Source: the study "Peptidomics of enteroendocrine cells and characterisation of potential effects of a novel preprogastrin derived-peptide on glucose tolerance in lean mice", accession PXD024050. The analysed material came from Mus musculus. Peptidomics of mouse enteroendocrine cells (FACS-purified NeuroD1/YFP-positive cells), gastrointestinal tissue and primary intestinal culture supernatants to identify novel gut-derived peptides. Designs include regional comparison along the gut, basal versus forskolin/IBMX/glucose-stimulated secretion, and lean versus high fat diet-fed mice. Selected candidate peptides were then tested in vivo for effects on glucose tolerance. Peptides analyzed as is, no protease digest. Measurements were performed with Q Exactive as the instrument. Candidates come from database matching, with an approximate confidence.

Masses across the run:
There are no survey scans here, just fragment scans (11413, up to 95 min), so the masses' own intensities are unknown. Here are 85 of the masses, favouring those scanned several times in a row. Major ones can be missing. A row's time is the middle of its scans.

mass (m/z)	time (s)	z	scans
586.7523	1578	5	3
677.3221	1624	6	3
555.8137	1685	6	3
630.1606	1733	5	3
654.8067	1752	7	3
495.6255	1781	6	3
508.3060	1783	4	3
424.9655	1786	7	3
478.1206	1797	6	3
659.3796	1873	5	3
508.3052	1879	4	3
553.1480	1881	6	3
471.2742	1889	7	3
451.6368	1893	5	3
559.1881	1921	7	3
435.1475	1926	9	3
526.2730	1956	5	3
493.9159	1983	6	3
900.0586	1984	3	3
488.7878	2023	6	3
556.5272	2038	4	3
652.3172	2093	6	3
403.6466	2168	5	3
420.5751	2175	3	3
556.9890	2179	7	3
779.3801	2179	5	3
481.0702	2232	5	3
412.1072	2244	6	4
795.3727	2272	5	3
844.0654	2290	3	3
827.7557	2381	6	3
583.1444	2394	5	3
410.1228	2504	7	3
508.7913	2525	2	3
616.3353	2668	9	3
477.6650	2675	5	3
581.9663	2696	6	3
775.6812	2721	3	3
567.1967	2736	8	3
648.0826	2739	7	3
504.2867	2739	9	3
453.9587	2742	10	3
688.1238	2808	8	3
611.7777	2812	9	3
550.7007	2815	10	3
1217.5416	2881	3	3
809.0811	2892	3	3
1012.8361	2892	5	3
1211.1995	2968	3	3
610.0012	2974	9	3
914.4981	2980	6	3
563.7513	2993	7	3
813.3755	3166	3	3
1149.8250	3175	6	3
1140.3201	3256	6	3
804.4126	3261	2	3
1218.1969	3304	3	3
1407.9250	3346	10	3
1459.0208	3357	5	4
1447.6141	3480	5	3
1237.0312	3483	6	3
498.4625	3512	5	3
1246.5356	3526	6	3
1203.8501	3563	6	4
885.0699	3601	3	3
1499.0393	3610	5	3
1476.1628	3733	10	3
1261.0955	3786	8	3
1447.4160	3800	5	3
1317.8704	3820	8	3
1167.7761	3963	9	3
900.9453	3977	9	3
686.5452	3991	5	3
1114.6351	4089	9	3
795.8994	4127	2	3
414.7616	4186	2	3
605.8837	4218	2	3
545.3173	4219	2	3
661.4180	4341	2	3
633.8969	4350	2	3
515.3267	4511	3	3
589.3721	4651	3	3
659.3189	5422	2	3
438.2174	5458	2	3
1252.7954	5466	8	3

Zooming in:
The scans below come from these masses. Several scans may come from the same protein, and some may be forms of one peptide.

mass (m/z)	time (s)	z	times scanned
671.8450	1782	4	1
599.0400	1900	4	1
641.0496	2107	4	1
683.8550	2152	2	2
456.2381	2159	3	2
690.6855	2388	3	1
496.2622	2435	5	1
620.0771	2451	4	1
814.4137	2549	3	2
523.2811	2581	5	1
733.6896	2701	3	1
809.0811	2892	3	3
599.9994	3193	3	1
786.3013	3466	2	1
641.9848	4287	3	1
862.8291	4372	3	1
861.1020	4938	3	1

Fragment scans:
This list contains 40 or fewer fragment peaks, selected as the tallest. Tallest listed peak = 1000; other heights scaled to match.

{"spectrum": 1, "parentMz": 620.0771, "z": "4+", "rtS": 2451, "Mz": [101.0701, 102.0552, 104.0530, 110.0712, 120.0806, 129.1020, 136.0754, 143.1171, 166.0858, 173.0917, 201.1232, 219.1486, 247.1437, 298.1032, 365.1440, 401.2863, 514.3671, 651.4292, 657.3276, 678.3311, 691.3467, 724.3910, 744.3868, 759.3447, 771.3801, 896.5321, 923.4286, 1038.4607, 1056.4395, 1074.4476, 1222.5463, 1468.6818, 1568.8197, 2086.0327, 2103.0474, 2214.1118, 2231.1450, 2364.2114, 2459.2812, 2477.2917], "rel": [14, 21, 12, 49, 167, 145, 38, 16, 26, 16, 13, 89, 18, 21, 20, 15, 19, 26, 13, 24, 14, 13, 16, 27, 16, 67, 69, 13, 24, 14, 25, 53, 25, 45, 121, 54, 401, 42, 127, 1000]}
Rank 1: FVKAGSRYEDSNNLGTSHLLRL (90%)
Protein: Cytochrome b-c1 complex subunit 2, mitochondrial (Uqcrc2, Q9DB77)
Marked peaks: immonium E at 102.0552, immonium H at 110.0712, immonium F at 120.0806, immonium Y at 136.0754, a2 at 219.1486, b2 at 247.1437, y3 at 401.2863, y4 at 514.3671, y5 at 651.4292, y20^3 at 744.3868, y8 at 896.5321, b13 at 1468.6818, y19-NH3 at 2086.0327, y19 at 2103.0474, y20-NH3 at 2214.1118, y20 at 2231.1450, p at 2477.2917

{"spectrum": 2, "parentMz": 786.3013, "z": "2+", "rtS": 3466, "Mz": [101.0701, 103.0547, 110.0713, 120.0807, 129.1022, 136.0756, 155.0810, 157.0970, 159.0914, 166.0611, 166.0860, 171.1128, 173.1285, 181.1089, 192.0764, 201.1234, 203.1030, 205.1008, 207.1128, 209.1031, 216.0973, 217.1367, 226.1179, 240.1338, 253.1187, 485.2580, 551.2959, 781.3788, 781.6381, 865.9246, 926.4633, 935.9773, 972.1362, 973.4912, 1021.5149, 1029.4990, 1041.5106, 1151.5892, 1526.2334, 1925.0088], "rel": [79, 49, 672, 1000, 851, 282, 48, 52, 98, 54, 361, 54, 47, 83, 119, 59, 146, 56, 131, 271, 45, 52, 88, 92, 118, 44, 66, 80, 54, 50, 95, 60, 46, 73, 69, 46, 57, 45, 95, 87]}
Rank 1: none found

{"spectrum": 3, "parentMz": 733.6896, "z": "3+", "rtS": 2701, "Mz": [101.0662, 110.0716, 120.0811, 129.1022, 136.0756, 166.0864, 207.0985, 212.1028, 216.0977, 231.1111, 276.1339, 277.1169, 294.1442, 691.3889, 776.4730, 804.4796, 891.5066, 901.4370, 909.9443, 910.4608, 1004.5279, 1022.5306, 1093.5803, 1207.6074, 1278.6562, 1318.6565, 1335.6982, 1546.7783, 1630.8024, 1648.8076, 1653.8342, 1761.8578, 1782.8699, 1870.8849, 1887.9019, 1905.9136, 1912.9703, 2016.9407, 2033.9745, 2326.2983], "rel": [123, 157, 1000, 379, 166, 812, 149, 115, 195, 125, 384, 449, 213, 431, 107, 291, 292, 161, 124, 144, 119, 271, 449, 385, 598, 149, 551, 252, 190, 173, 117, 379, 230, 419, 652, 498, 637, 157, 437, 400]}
Rank 1: KHTGPGILSMANAGPNTNGSQF (99%)
Protein: Peptidyl-prolyl cis-trans isomerase A (Ppia, P17742)
Marked peaks: immonium H at 110.0716, immonium F at 120.0811, y1 at 166.0864, internal PN at 212.1028, internal NT at 216.0977, y2-H2O at 276.1339, y2-NH3 at 277.1169, y2 at 294.1442, b7 at 691.3889, a8 at 776.4730, b8 at 804.4796, b9 at 891.5066, b19-NH3^2 at 901.4370, b19^2 at 909.9443, b10-H2O at 1004.5279, b10 at 1022.5306, b11 at 1093.5803, b12 at 1207.6074, b13 at 1278.6562, b14-NH3 at 1318.6565, b14 at 1335.6982, b16 at 1546.7783, b17-NH3 at 1630.8024, b18 at 1761.8578, b20-H2O at 1887.9019, b20 at 1905.9136, b21-NH3 at 2016.9407, b21 at 2033.9745

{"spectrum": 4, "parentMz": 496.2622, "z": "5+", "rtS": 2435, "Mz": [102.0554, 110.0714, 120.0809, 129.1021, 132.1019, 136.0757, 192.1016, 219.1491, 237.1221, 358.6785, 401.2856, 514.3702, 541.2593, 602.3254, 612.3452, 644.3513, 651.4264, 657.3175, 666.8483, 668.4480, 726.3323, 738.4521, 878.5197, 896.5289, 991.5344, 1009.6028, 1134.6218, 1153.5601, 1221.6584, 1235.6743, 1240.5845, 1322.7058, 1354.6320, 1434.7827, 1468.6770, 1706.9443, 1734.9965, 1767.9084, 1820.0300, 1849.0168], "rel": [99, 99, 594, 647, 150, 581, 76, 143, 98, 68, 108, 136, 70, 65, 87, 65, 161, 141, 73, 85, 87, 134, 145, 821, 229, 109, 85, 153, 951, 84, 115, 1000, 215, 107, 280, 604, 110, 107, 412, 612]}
The same neutral mass as scan 1, in a different charge state and at about the same time. The peaks in common include scan 1's b13, y3, y4, y5 and y8.
Rank 1: FVKAGSRYEDSNNLGTSHLLRL (90%)
Protein: Cytochrome b-c1 complex subunit 2, mitochondrial (Uqcrc2, Q9DB77)
Marked peaks: immonium E at 102.0554, immonium H at 110.0714, immonium F at 120.0809, y1 at 132.1019, immonium Y at 136.0757, a2 at 219.1491, y3 at 401.2856, y4 at 514.3702, y5 at 651.4264, b13-NH3^2 at 726.3323, y6 at 738.4521, y8-H2O at 878.5197, y8 at 896.5289, y9 at 1009.6028, b10 at 1153.5601, b11 at 1240.5845, b12 at 1354.6320, b13 at 1468.6770

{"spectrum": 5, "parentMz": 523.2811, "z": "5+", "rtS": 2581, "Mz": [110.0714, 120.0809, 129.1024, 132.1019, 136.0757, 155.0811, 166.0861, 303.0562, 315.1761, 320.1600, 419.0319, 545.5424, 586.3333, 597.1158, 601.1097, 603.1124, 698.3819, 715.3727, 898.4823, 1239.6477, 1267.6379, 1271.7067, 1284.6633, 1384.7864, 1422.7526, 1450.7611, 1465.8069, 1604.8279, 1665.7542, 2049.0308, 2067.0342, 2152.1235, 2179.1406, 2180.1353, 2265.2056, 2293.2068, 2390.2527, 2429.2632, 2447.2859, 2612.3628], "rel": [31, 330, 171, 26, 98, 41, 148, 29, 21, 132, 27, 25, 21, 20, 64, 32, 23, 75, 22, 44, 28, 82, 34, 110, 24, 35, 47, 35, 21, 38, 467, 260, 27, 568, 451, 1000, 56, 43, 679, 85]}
Rank 1: RALSTGEKGFGYKGSSFHRIIPGF (90%)
Protein: Peptidyl-prolyl cis-trans isomerase A (Ppia, P17742)
Marked peaks: immonium H at 110.0714, immonium F at 120.0809, immonium Y at 136.0757, internal PG at 155.0811, y1 at 166.0861, y3 at 320.1600, b6 at 586.3333, b13^2 at 698.3819, b7 at 715.3727, a12 at 1239.6477, b12 at 1267.6379, b19-H2O at 2049.0308, b19 at 2067.0342, b20 at 2180.1353, b21 at 2293.2068, b22 at 2390.2527, b23-H2O at 2429.2632, b23 at 2447.2859, p at 2612.3628

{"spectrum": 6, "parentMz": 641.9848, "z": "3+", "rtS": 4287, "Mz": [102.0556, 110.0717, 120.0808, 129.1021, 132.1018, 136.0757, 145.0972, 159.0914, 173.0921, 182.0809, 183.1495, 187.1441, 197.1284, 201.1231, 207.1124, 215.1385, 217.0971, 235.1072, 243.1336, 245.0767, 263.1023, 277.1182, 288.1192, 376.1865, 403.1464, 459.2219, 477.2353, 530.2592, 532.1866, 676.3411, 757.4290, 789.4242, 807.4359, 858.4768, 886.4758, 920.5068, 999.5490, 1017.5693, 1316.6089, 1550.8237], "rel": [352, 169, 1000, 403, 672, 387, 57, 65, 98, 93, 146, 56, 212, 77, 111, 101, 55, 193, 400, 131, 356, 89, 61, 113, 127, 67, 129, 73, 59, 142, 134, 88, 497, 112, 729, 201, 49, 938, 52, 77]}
Rank 1: FDITADDEPLGRVSFEL (90%)
Protein: Peptidyl-prolyl cis-trans isomerase A (Ppia, P17742)
Marked peaks: immonium E at 102.0556, immonium F at 120.0808, y1 at 132.1018, internal TA-CO at 145.0972, internal TA at 173.0921, internal IT-CO at 187.1441, internal IT-H2O at 197.1284, internal IT at 215.1385, a2 at 235.1072, y2-H2O at 243.1336, internal DE at 245.0767, b2 at 263.1023, internal FE at 277.1182, internal TAD at 288.1192, b3 at 376.1865, internal TADD at 403.1464, b4-H2O at 459.2219, b4 at 477.2353, b5-H2O at 530.2592, y7-H2O at 789.4242, y7 at 807.4359, y9 at 1017.5693

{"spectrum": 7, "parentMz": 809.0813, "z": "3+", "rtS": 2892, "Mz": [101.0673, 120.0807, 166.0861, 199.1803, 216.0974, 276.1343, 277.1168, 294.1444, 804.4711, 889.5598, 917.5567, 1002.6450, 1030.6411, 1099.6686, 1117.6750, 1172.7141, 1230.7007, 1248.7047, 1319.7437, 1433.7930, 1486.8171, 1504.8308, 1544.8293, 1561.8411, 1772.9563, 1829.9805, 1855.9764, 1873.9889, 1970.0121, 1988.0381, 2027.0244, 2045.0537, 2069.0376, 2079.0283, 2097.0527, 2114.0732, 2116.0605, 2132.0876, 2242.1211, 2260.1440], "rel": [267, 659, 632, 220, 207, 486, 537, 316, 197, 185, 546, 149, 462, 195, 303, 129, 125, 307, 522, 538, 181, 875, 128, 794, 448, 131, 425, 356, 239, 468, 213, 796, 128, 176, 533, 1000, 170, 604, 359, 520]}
Against scan 3, this peptide measures about 226.18 Da heavier. Recurring here: scan 3's y1 and y2. Shifted by that mass: scan 3's b7 to 917.5567 (b9 here), b8 to 1030.6411 (b10 here), b9 to 1117.6750 (b11 here), b10 to 1248.7047 (b12 here), b11 to 1319.7437 (b13 here).
Rank 1: ILKHTGPGILSMANAGPNTNGSQF (99%)
Protein: Peptidyl-prolyl cis-trans isomerase A (Ppia, P17742)
Marked peaks: immonium F at 120.0807, y1 at 166.0861, a2 at 199.1803, internal NT at 216.0974, y2-H2O at 276.1343, y2-NH3 at 277.1168, y2 at 294.1444, b8 at 804.4711, a9 at 889.5598, b9 at 917.5567, a10 at 1002.6450, b10 at 1030.6411, b11-H2O at 1099.6686, b11 at 1117.6750, b12-H2O at 1230.7007, b12 at 1248.7047, b13 at 1319.7437, b14 at 1433.7930, b15-H2O at 1486.8171, b15 at 1504.8308, b16-NH3 at 1544.8293, b16 at 1561.8411, b18 at 1772.9563, b19-H2O at 1855.9764, b19 at 1873.9889, b20-H2O at 1970.0121, b20 at 1988.0381, b21 at 2045.0537, b22-H2O at 2114.0732, b22 at 2132.0876, b23-H2O at 2242.1211, b23 at 2260.1440

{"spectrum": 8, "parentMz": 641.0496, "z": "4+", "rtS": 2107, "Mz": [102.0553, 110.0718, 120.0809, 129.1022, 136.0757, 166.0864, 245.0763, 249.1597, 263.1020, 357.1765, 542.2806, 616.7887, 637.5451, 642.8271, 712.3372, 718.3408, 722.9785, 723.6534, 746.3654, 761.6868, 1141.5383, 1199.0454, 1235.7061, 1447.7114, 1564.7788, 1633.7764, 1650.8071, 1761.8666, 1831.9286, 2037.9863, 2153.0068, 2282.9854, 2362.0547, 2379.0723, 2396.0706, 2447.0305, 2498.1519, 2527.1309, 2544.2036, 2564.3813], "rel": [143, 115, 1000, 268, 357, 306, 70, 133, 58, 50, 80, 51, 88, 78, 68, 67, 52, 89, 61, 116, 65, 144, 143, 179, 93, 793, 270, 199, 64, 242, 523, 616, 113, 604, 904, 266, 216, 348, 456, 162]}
Rank 1: FTRHNGTGGRSIYGEKFEDENF (90%)
Protein: Peptidyl-prolyl cis-trans isomerase A (Ppia, P17742)
Marked peaks: immonium E at 102.0553, immonium H at 110.0718, immonium F at 120.0809, immonium Y at 136.0757, y1 at 166.0864, internal ED at 245.0763, y2-NH3 at 263.1020, b6^2 at 357.1765, b4 at 542.2806, b12^2 at 642.8271, b19^3 at 718.3408, b20^2 at 1141.5383, y21-NH3^2 at 1199.0454, b13 at 1447.7114, b15 at 1633.7764, b16 at 1761.8666, b18 at 2037.9863, b19 at 2153.0068, b21-NH3 at 2379.0723, b21 at 2396.0706

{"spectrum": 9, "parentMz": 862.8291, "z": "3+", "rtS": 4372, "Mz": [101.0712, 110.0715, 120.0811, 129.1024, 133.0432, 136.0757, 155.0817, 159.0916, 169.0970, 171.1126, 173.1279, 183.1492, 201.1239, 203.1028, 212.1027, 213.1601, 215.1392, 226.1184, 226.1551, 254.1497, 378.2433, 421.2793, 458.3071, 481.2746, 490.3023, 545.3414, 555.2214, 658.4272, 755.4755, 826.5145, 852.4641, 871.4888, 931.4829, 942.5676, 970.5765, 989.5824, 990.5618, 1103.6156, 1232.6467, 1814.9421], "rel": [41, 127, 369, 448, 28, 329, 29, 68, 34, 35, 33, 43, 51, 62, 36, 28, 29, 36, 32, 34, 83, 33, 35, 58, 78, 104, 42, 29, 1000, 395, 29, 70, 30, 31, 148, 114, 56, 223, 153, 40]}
Rank 1: FTKLPNGLVIASLENYAPLSRIGL (90%)
Protein: Cytochrome b-c1 complex subunit 2, mitochondrial (Uqcrc2, Q9DB77)
Marked peaks: immonium F at 120.0811, immonium Y at 136.0757, internal AP at 169.0970, y2-H2O at 171.1126, internal SL-CO at 173.1279, internal SL at 201.1239, internal PN at 212.1027, internal LV at 213.1601, y7^2 at 378.2433, y4 at 458.3071, internal PNGLV at 481.2746, b4 at 490.3023, y5 at 545.3414, y6 at 658.4272, y7 at 755.4755, y8 at 826.5145, b8 at 871.4888, b9 at 970.5765, y9 at 989.5824, y10 at 1103.6156, y11 at 1232.6467, b17-NH3 at 1814.9421

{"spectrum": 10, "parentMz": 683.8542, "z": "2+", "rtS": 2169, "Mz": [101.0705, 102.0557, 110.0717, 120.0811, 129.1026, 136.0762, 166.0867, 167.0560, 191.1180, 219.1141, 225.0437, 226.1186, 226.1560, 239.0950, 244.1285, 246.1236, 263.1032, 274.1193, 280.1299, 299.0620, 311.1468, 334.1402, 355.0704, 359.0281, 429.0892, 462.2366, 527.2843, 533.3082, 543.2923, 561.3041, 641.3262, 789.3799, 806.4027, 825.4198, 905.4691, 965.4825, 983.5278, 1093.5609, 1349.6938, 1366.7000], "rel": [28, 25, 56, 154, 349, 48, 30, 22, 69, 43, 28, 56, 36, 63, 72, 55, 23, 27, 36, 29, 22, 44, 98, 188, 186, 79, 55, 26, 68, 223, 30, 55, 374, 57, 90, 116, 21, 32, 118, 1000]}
Rank 1: FADKVPKTAENF (99%)
Protein: Peptidyl-prolyl cis-trans isomerase A (Ppia, P17742)
Marked peaks: immonium E at 102.0557, immonium F at 120.0811, y1 at 166.0867, a2 at 191.1180, b2 at 219.1141, y2-NH3 at 263.1032, y2 at 280.1299, b3 at 334.1402, b4 at 462.2366, internal PKTAE at 527.2843, a5 at 533.3082, b5-H2O at 543.2923, b5 at 561.3041, b6-NH3 at 641.3262, y7-NH3 at 789.3799, y7 at 806.4027, y8 at 905.4691, p at 1366.7000

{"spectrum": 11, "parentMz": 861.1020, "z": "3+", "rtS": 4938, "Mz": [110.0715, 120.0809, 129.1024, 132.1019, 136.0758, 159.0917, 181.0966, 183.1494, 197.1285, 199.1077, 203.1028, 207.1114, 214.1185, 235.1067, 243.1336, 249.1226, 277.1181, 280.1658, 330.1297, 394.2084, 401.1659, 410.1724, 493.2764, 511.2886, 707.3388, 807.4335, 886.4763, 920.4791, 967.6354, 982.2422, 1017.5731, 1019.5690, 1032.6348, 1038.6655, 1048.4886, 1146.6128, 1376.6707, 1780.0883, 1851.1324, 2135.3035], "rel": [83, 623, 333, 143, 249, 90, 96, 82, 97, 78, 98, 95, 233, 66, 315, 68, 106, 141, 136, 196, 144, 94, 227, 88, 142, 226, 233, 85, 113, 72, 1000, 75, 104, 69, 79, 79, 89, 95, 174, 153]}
Relative to scan 6, the neutral mass is about 657.35 Da heavier. Recurring here: that scan's y1, y7 and y9.
Rank 1: VNPTVFFDITADDEPLGRVSFEL (90%)
Protein: Peptidyl-prolyl cis-trans isomerase A (Ppia, P17742)
Marked peaks: immonium F at 120.0809, y1 at 132.1019, internal PT-H2O at 181.0966, internal PT at 199.1077, internal SF-CO at 207.1114, b2 at 214.1185, internal SF at 235.1067, y2-H2O at 243.1336, internal FE-CO at 249.1226, internal FE at 277.1181, b4-H2O at 394.2084, internal FFD at 410.1724, b5-H2O at 493.2764, b5 at 511.2886, internal PTVFFD at 707.3388, y7 at 807.4335, y9 at 1017.5731, y10 at 1146.6128, y12 at 1376.6707

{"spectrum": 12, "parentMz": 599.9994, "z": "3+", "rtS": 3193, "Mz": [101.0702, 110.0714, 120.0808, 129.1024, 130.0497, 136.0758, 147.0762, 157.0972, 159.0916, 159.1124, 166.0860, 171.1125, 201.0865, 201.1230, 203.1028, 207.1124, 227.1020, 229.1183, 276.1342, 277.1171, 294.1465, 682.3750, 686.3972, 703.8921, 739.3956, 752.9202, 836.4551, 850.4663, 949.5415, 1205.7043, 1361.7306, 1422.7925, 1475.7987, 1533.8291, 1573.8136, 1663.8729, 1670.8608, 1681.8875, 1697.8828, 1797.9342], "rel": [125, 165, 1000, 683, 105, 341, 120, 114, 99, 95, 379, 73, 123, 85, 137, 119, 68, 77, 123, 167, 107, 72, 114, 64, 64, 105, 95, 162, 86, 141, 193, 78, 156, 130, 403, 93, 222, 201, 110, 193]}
Rank 1: VGLGVSHSVLKQVAEQF (90%)
Protein: Cytochrome b-c1 complex subunit 2, mitochondrial (Uqcrc2, Q9DB77)
Marked peaks: immonium Q at 101.0702, immonium H at 110.0714, immonium F at 120.0808, a2 at 129.1024, b2 at 157.0972, y1 at 166.0860, internal GL at 171.1125, internal AE at 201.0865, y2-H2O at 276.1342, y2-NH3 at 277.1171, y2 at 294.1465, b15^2 at 752.9202, b9 at 836.4551, b10 at 949.5415, b12 at 1205.7043, y16-NH3 at 1681.8875

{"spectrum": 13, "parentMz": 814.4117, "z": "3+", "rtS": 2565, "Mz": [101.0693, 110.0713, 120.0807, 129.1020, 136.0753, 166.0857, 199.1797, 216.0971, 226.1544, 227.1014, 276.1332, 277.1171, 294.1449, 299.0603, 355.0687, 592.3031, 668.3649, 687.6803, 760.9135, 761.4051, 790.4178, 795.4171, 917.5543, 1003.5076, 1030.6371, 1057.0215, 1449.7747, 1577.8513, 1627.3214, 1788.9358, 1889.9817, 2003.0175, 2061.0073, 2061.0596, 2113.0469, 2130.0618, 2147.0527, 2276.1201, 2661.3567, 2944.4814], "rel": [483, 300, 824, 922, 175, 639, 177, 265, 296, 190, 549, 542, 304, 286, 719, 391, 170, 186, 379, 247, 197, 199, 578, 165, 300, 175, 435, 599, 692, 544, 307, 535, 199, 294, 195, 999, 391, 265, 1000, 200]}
Relative to scan 7, the neutral mass is about 15.99 Da heavier. Shared peaks include scan 7's b9, b10, y1 and y2. Moved by the same mass: that scan's b14 to 1449.7747, b16 to 1577.8513, b18 to 1788.9358, b19 to 1889.9817, b21 to 2061.0596.
Rank 1: ILKHTGPGILSM(ox)ANAGPNTNGSQF (90%)
Protein: Peptidyl-prolyl cis-trans isomerase A (Ppia, P17742)
Marked peaks: immonium Q at 101.0693, immonium H at 110.0713, immonium F at 120.0807, y1 at 166.0857, a2 at 199.1797, internal NT at 216.0971, y2-H2O at 276.1332, y2-NH3 at 277.1171, y2 at 294.1449, b13^2 at 668.3649, b15^2 at 760.9135, b9 at 917.5543, b10 at 1030.6371, b14 at 1449.7747, b16 at 1577.8513, b18 at 1788.9358, b19 at 1889.9817, b21 at 2061.0596, b22-H2O at 2130.0618, b23 at 2276.1201

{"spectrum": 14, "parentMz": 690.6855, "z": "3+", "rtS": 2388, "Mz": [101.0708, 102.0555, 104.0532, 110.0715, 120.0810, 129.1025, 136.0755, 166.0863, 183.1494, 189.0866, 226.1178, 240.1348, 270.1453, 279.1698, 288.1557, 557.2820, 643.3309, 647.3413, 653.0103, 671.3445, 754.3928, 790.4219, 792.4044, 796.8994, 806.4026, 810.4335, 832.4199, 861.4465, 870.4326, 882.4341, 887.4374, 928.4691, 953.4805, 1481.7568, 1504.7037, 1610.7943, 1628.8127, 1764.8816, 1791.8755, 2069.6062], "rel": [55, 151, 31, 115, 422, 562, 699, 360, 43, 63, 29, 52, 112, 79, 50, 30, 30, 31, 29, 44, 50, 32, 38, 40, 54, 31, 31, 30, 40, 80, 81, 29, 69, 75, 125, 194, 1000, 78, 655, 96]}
Rank 1: TSVATKKTEQGPPSSEYIF (90%)
Protein: Ornithine aminotransferase, mitochondrial (Oat, P29758)
Marked peaks: immonium Q at 101.0708, immonium E at 102.0555, immonium F at 120.0810, immonium Y at 136.0755, y1 at 166.0863, b2 at 189.0866, b3-H2O at 270.1453, y2 at 279.1698, b3 at 288.1557, y14-H2O^2 at 796.8994, b16-NH3^2 at 806.4026, b17-H2O^2 at 887.4374, b15-H2O at 1481.7568, y14 at 1610.7943, b16 at 1628.8127, y16-H2O at 1764.8816, b17 at 1791.8755

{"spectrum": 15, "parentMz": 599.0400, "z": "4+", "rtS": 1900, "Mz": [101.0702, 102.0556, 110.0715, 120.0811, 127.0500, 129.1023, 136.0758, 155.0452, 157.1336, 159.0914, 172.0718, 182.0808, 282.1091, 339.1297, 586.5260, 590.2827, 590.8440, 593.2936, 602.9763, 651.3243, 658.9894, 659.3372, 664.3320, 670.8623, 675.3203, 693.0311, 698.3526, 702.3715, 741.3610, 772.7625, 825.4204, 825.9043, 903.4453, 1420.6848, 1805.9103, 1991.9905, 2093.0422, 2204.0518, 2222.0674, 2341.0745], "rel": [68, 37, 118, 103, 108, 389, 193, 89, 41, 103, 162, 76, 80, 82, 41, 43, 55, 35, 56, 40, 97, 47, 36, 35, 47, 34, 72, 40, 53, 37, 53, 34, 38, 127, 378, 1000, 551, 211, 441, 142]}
Rank 1: GNETWGVTKAAEKQMKDKQDE (90%)
Protein: Calreticulin (Calr, P14211)
Marked peaks: immonium Q at 101.0702, immonium E at 102.0556, b2-NH3 at 155.0452, immonium W at 159.0914, b2 at 172.0718, y11^2 at 675.3203, y18^3 at 698.3526, y19^3 at 741.3610, y14^2 at 825.4204, y16^2 at 903.4453, y12 at 1420.6848, y16 at 1805.9103, y17 at 1991.9905, y18 at 2093.0422, y19-H2O at 2204.0518, y19 at 2222.0674

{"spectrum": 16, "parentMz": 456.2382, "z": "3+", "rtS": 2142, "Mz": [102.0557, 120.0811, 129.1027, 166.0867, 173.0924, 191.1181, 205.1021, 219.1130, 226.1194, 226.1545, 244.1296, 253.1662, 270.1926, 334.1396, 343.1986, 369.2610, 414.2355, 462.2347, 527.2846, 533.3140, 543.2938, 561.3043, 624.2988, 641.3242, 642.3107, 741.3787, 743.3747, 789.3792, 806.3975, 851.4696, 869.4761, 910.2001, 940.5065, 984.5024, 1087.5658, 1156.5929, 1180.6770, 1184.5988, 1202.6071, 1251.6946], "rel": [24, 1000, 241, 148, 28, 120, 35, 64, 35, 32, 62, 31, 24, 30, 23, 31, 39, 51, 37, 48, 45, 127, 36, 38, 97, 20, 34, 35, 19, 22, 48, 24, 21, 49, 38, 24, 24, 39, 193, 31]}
Same neutral mass as scan 10, in a different charge state and at about the same time. The peaks in common include that scan's b2, b3, b4, b5, y1 and y7.
Rank 1: FADKVPKTAENF (99%)
Protein: Peptidyl-prolyl cis-trans isomerase A (Ppia, P17742)
Marked peaks: immonium E at 102.0557, immonium F at 120.0811, y1 at 166.0867, internal TA at 173.0924, a2 at 191.1181, b2 at 219.1130, internal PK at 226.1545, internal DK at 244.1296, b3 at 334.1396, internal DKV at 343.1986, internal ADKV at 414.2355, b4 at 462.2347, internal PKTAE at 527.2846, b5-H2O at 543.2938, b5 at 561.3043, b6-NH3 at 641.3242, y7-NH3 at 789.3792, y7 at 806.3975, b8-H2O at 869.4761, b10 at 1087.5658, b11-NH3 at 1184.5988, y11-NH3 at 1202.6071

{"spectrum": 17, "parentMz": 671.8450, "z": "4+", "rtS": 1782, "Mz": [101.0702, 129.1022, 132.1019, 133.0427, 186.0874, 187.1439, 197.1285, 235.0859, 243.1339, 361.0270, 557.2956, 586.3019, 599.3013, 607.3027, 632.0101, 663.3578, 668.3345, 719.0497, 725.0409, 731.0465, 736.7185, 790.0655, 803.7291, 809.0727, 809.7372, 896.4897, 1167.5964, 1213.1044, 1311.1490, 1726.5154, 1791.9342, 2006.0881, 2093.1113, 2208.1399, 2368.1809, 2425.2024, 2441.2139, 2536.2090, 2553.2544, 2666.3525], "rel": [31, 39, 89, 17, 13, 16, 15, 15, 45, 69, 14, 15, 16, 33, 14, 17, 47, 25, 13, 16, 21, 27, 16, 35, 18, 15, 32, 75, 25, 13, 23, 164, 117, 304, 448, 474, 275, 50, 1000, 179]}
Rank 1: AMERFGSRNGKTSKKITISDC(cam)GQL (90%)
Protein: Peptidyl-prolyl cis-trans isomerase A (Ppia, P17742)
Marked peaks: immonium Q at 101.0702, y1 at 132.1019, immonium C(cam) at 133.0427, internal GQ at 186.0874, y2-NH3 at 243.1339, b12^2 at 668.3345, b20^3 at 736.7185, b21^3 at 790.0655, b22^3 at 809.0727, b16^2 at 896.4897, b22^2 at 1213.1044, b16 at 1791.9342, b18 at 2006.0881, b19 at 2093.1113, b20 at 2208.1399, b21 at 2368.1809, b22 at 2425.2024, b23-NH3 at 2536.2090, b23 at 2553.2544

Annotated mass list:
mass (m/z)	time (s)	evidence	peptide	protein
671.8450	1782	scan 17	AMERFGSRNGKTSKKITISDC(cam)GQL	Ppia
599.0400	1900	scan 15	GNETWGVTKAAEKQMKDKQDE	Calr
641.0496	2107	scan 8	FTRHNGTGGRSIYGEKFEDENF	Ppia
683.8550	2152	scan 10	FADKVPKTAENF	Ppia
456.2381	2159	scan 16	FADKVPKTAENF	Ppia
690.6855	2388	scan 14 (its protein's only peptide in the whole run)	TSVATKKTEQGPPSSEYIF	Oat (rests on one peptide)
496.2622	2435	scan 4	FVKAGSRYEDSNNLGTSHLLRL	Uqcrc2
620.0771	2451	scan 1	FVKAGSRYEDSNNLGTSHLLRL	Uqcrc2
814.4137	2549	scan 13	ILKHTGPGILSM(ox)ANAGPNTNGSQF	Ppia
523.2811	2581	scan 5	RALSTGEKGFGYKGSSFHRIIPGF	Ppia
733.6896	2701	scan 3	KHTGPGILSMANAGPNTNGSQF	Ppia
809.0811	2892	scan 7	ILKHTGPGILSMANAGPNTNGSQF	Ppia
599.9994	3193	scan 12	VGLGVSHSVLKQVAEQF	Uqcrc2
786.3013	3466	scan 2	not assigned	-
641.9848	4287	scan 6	FDITADDEPLGRVSFEL	Ppia
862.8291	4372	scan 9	FTKLPNGLVIASLENYAPLSRIGL	Uqcrc2
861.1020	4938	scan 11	VNPTVFFDITADDEPLGRVSFEL	Ppia

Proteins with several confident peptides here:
- Scans 1, 4, 9 and 12: 3 peptides of Cytochrome b-c1 complex subunit 2, mitochondrial (Uqcrc2, Q9DB77). These scans cover residues 40-85 and 221-237 of its 453 residues.
- Scans 3, 5, 6, 7, 8, 10, 11, 13, 16 and 17: 8 peptides of Peptidyl-prolyl cis-trans isomerase A (Ppia, P17742). These scans cover residues 2-60, 67-112 and 141-164 of its 164 residues.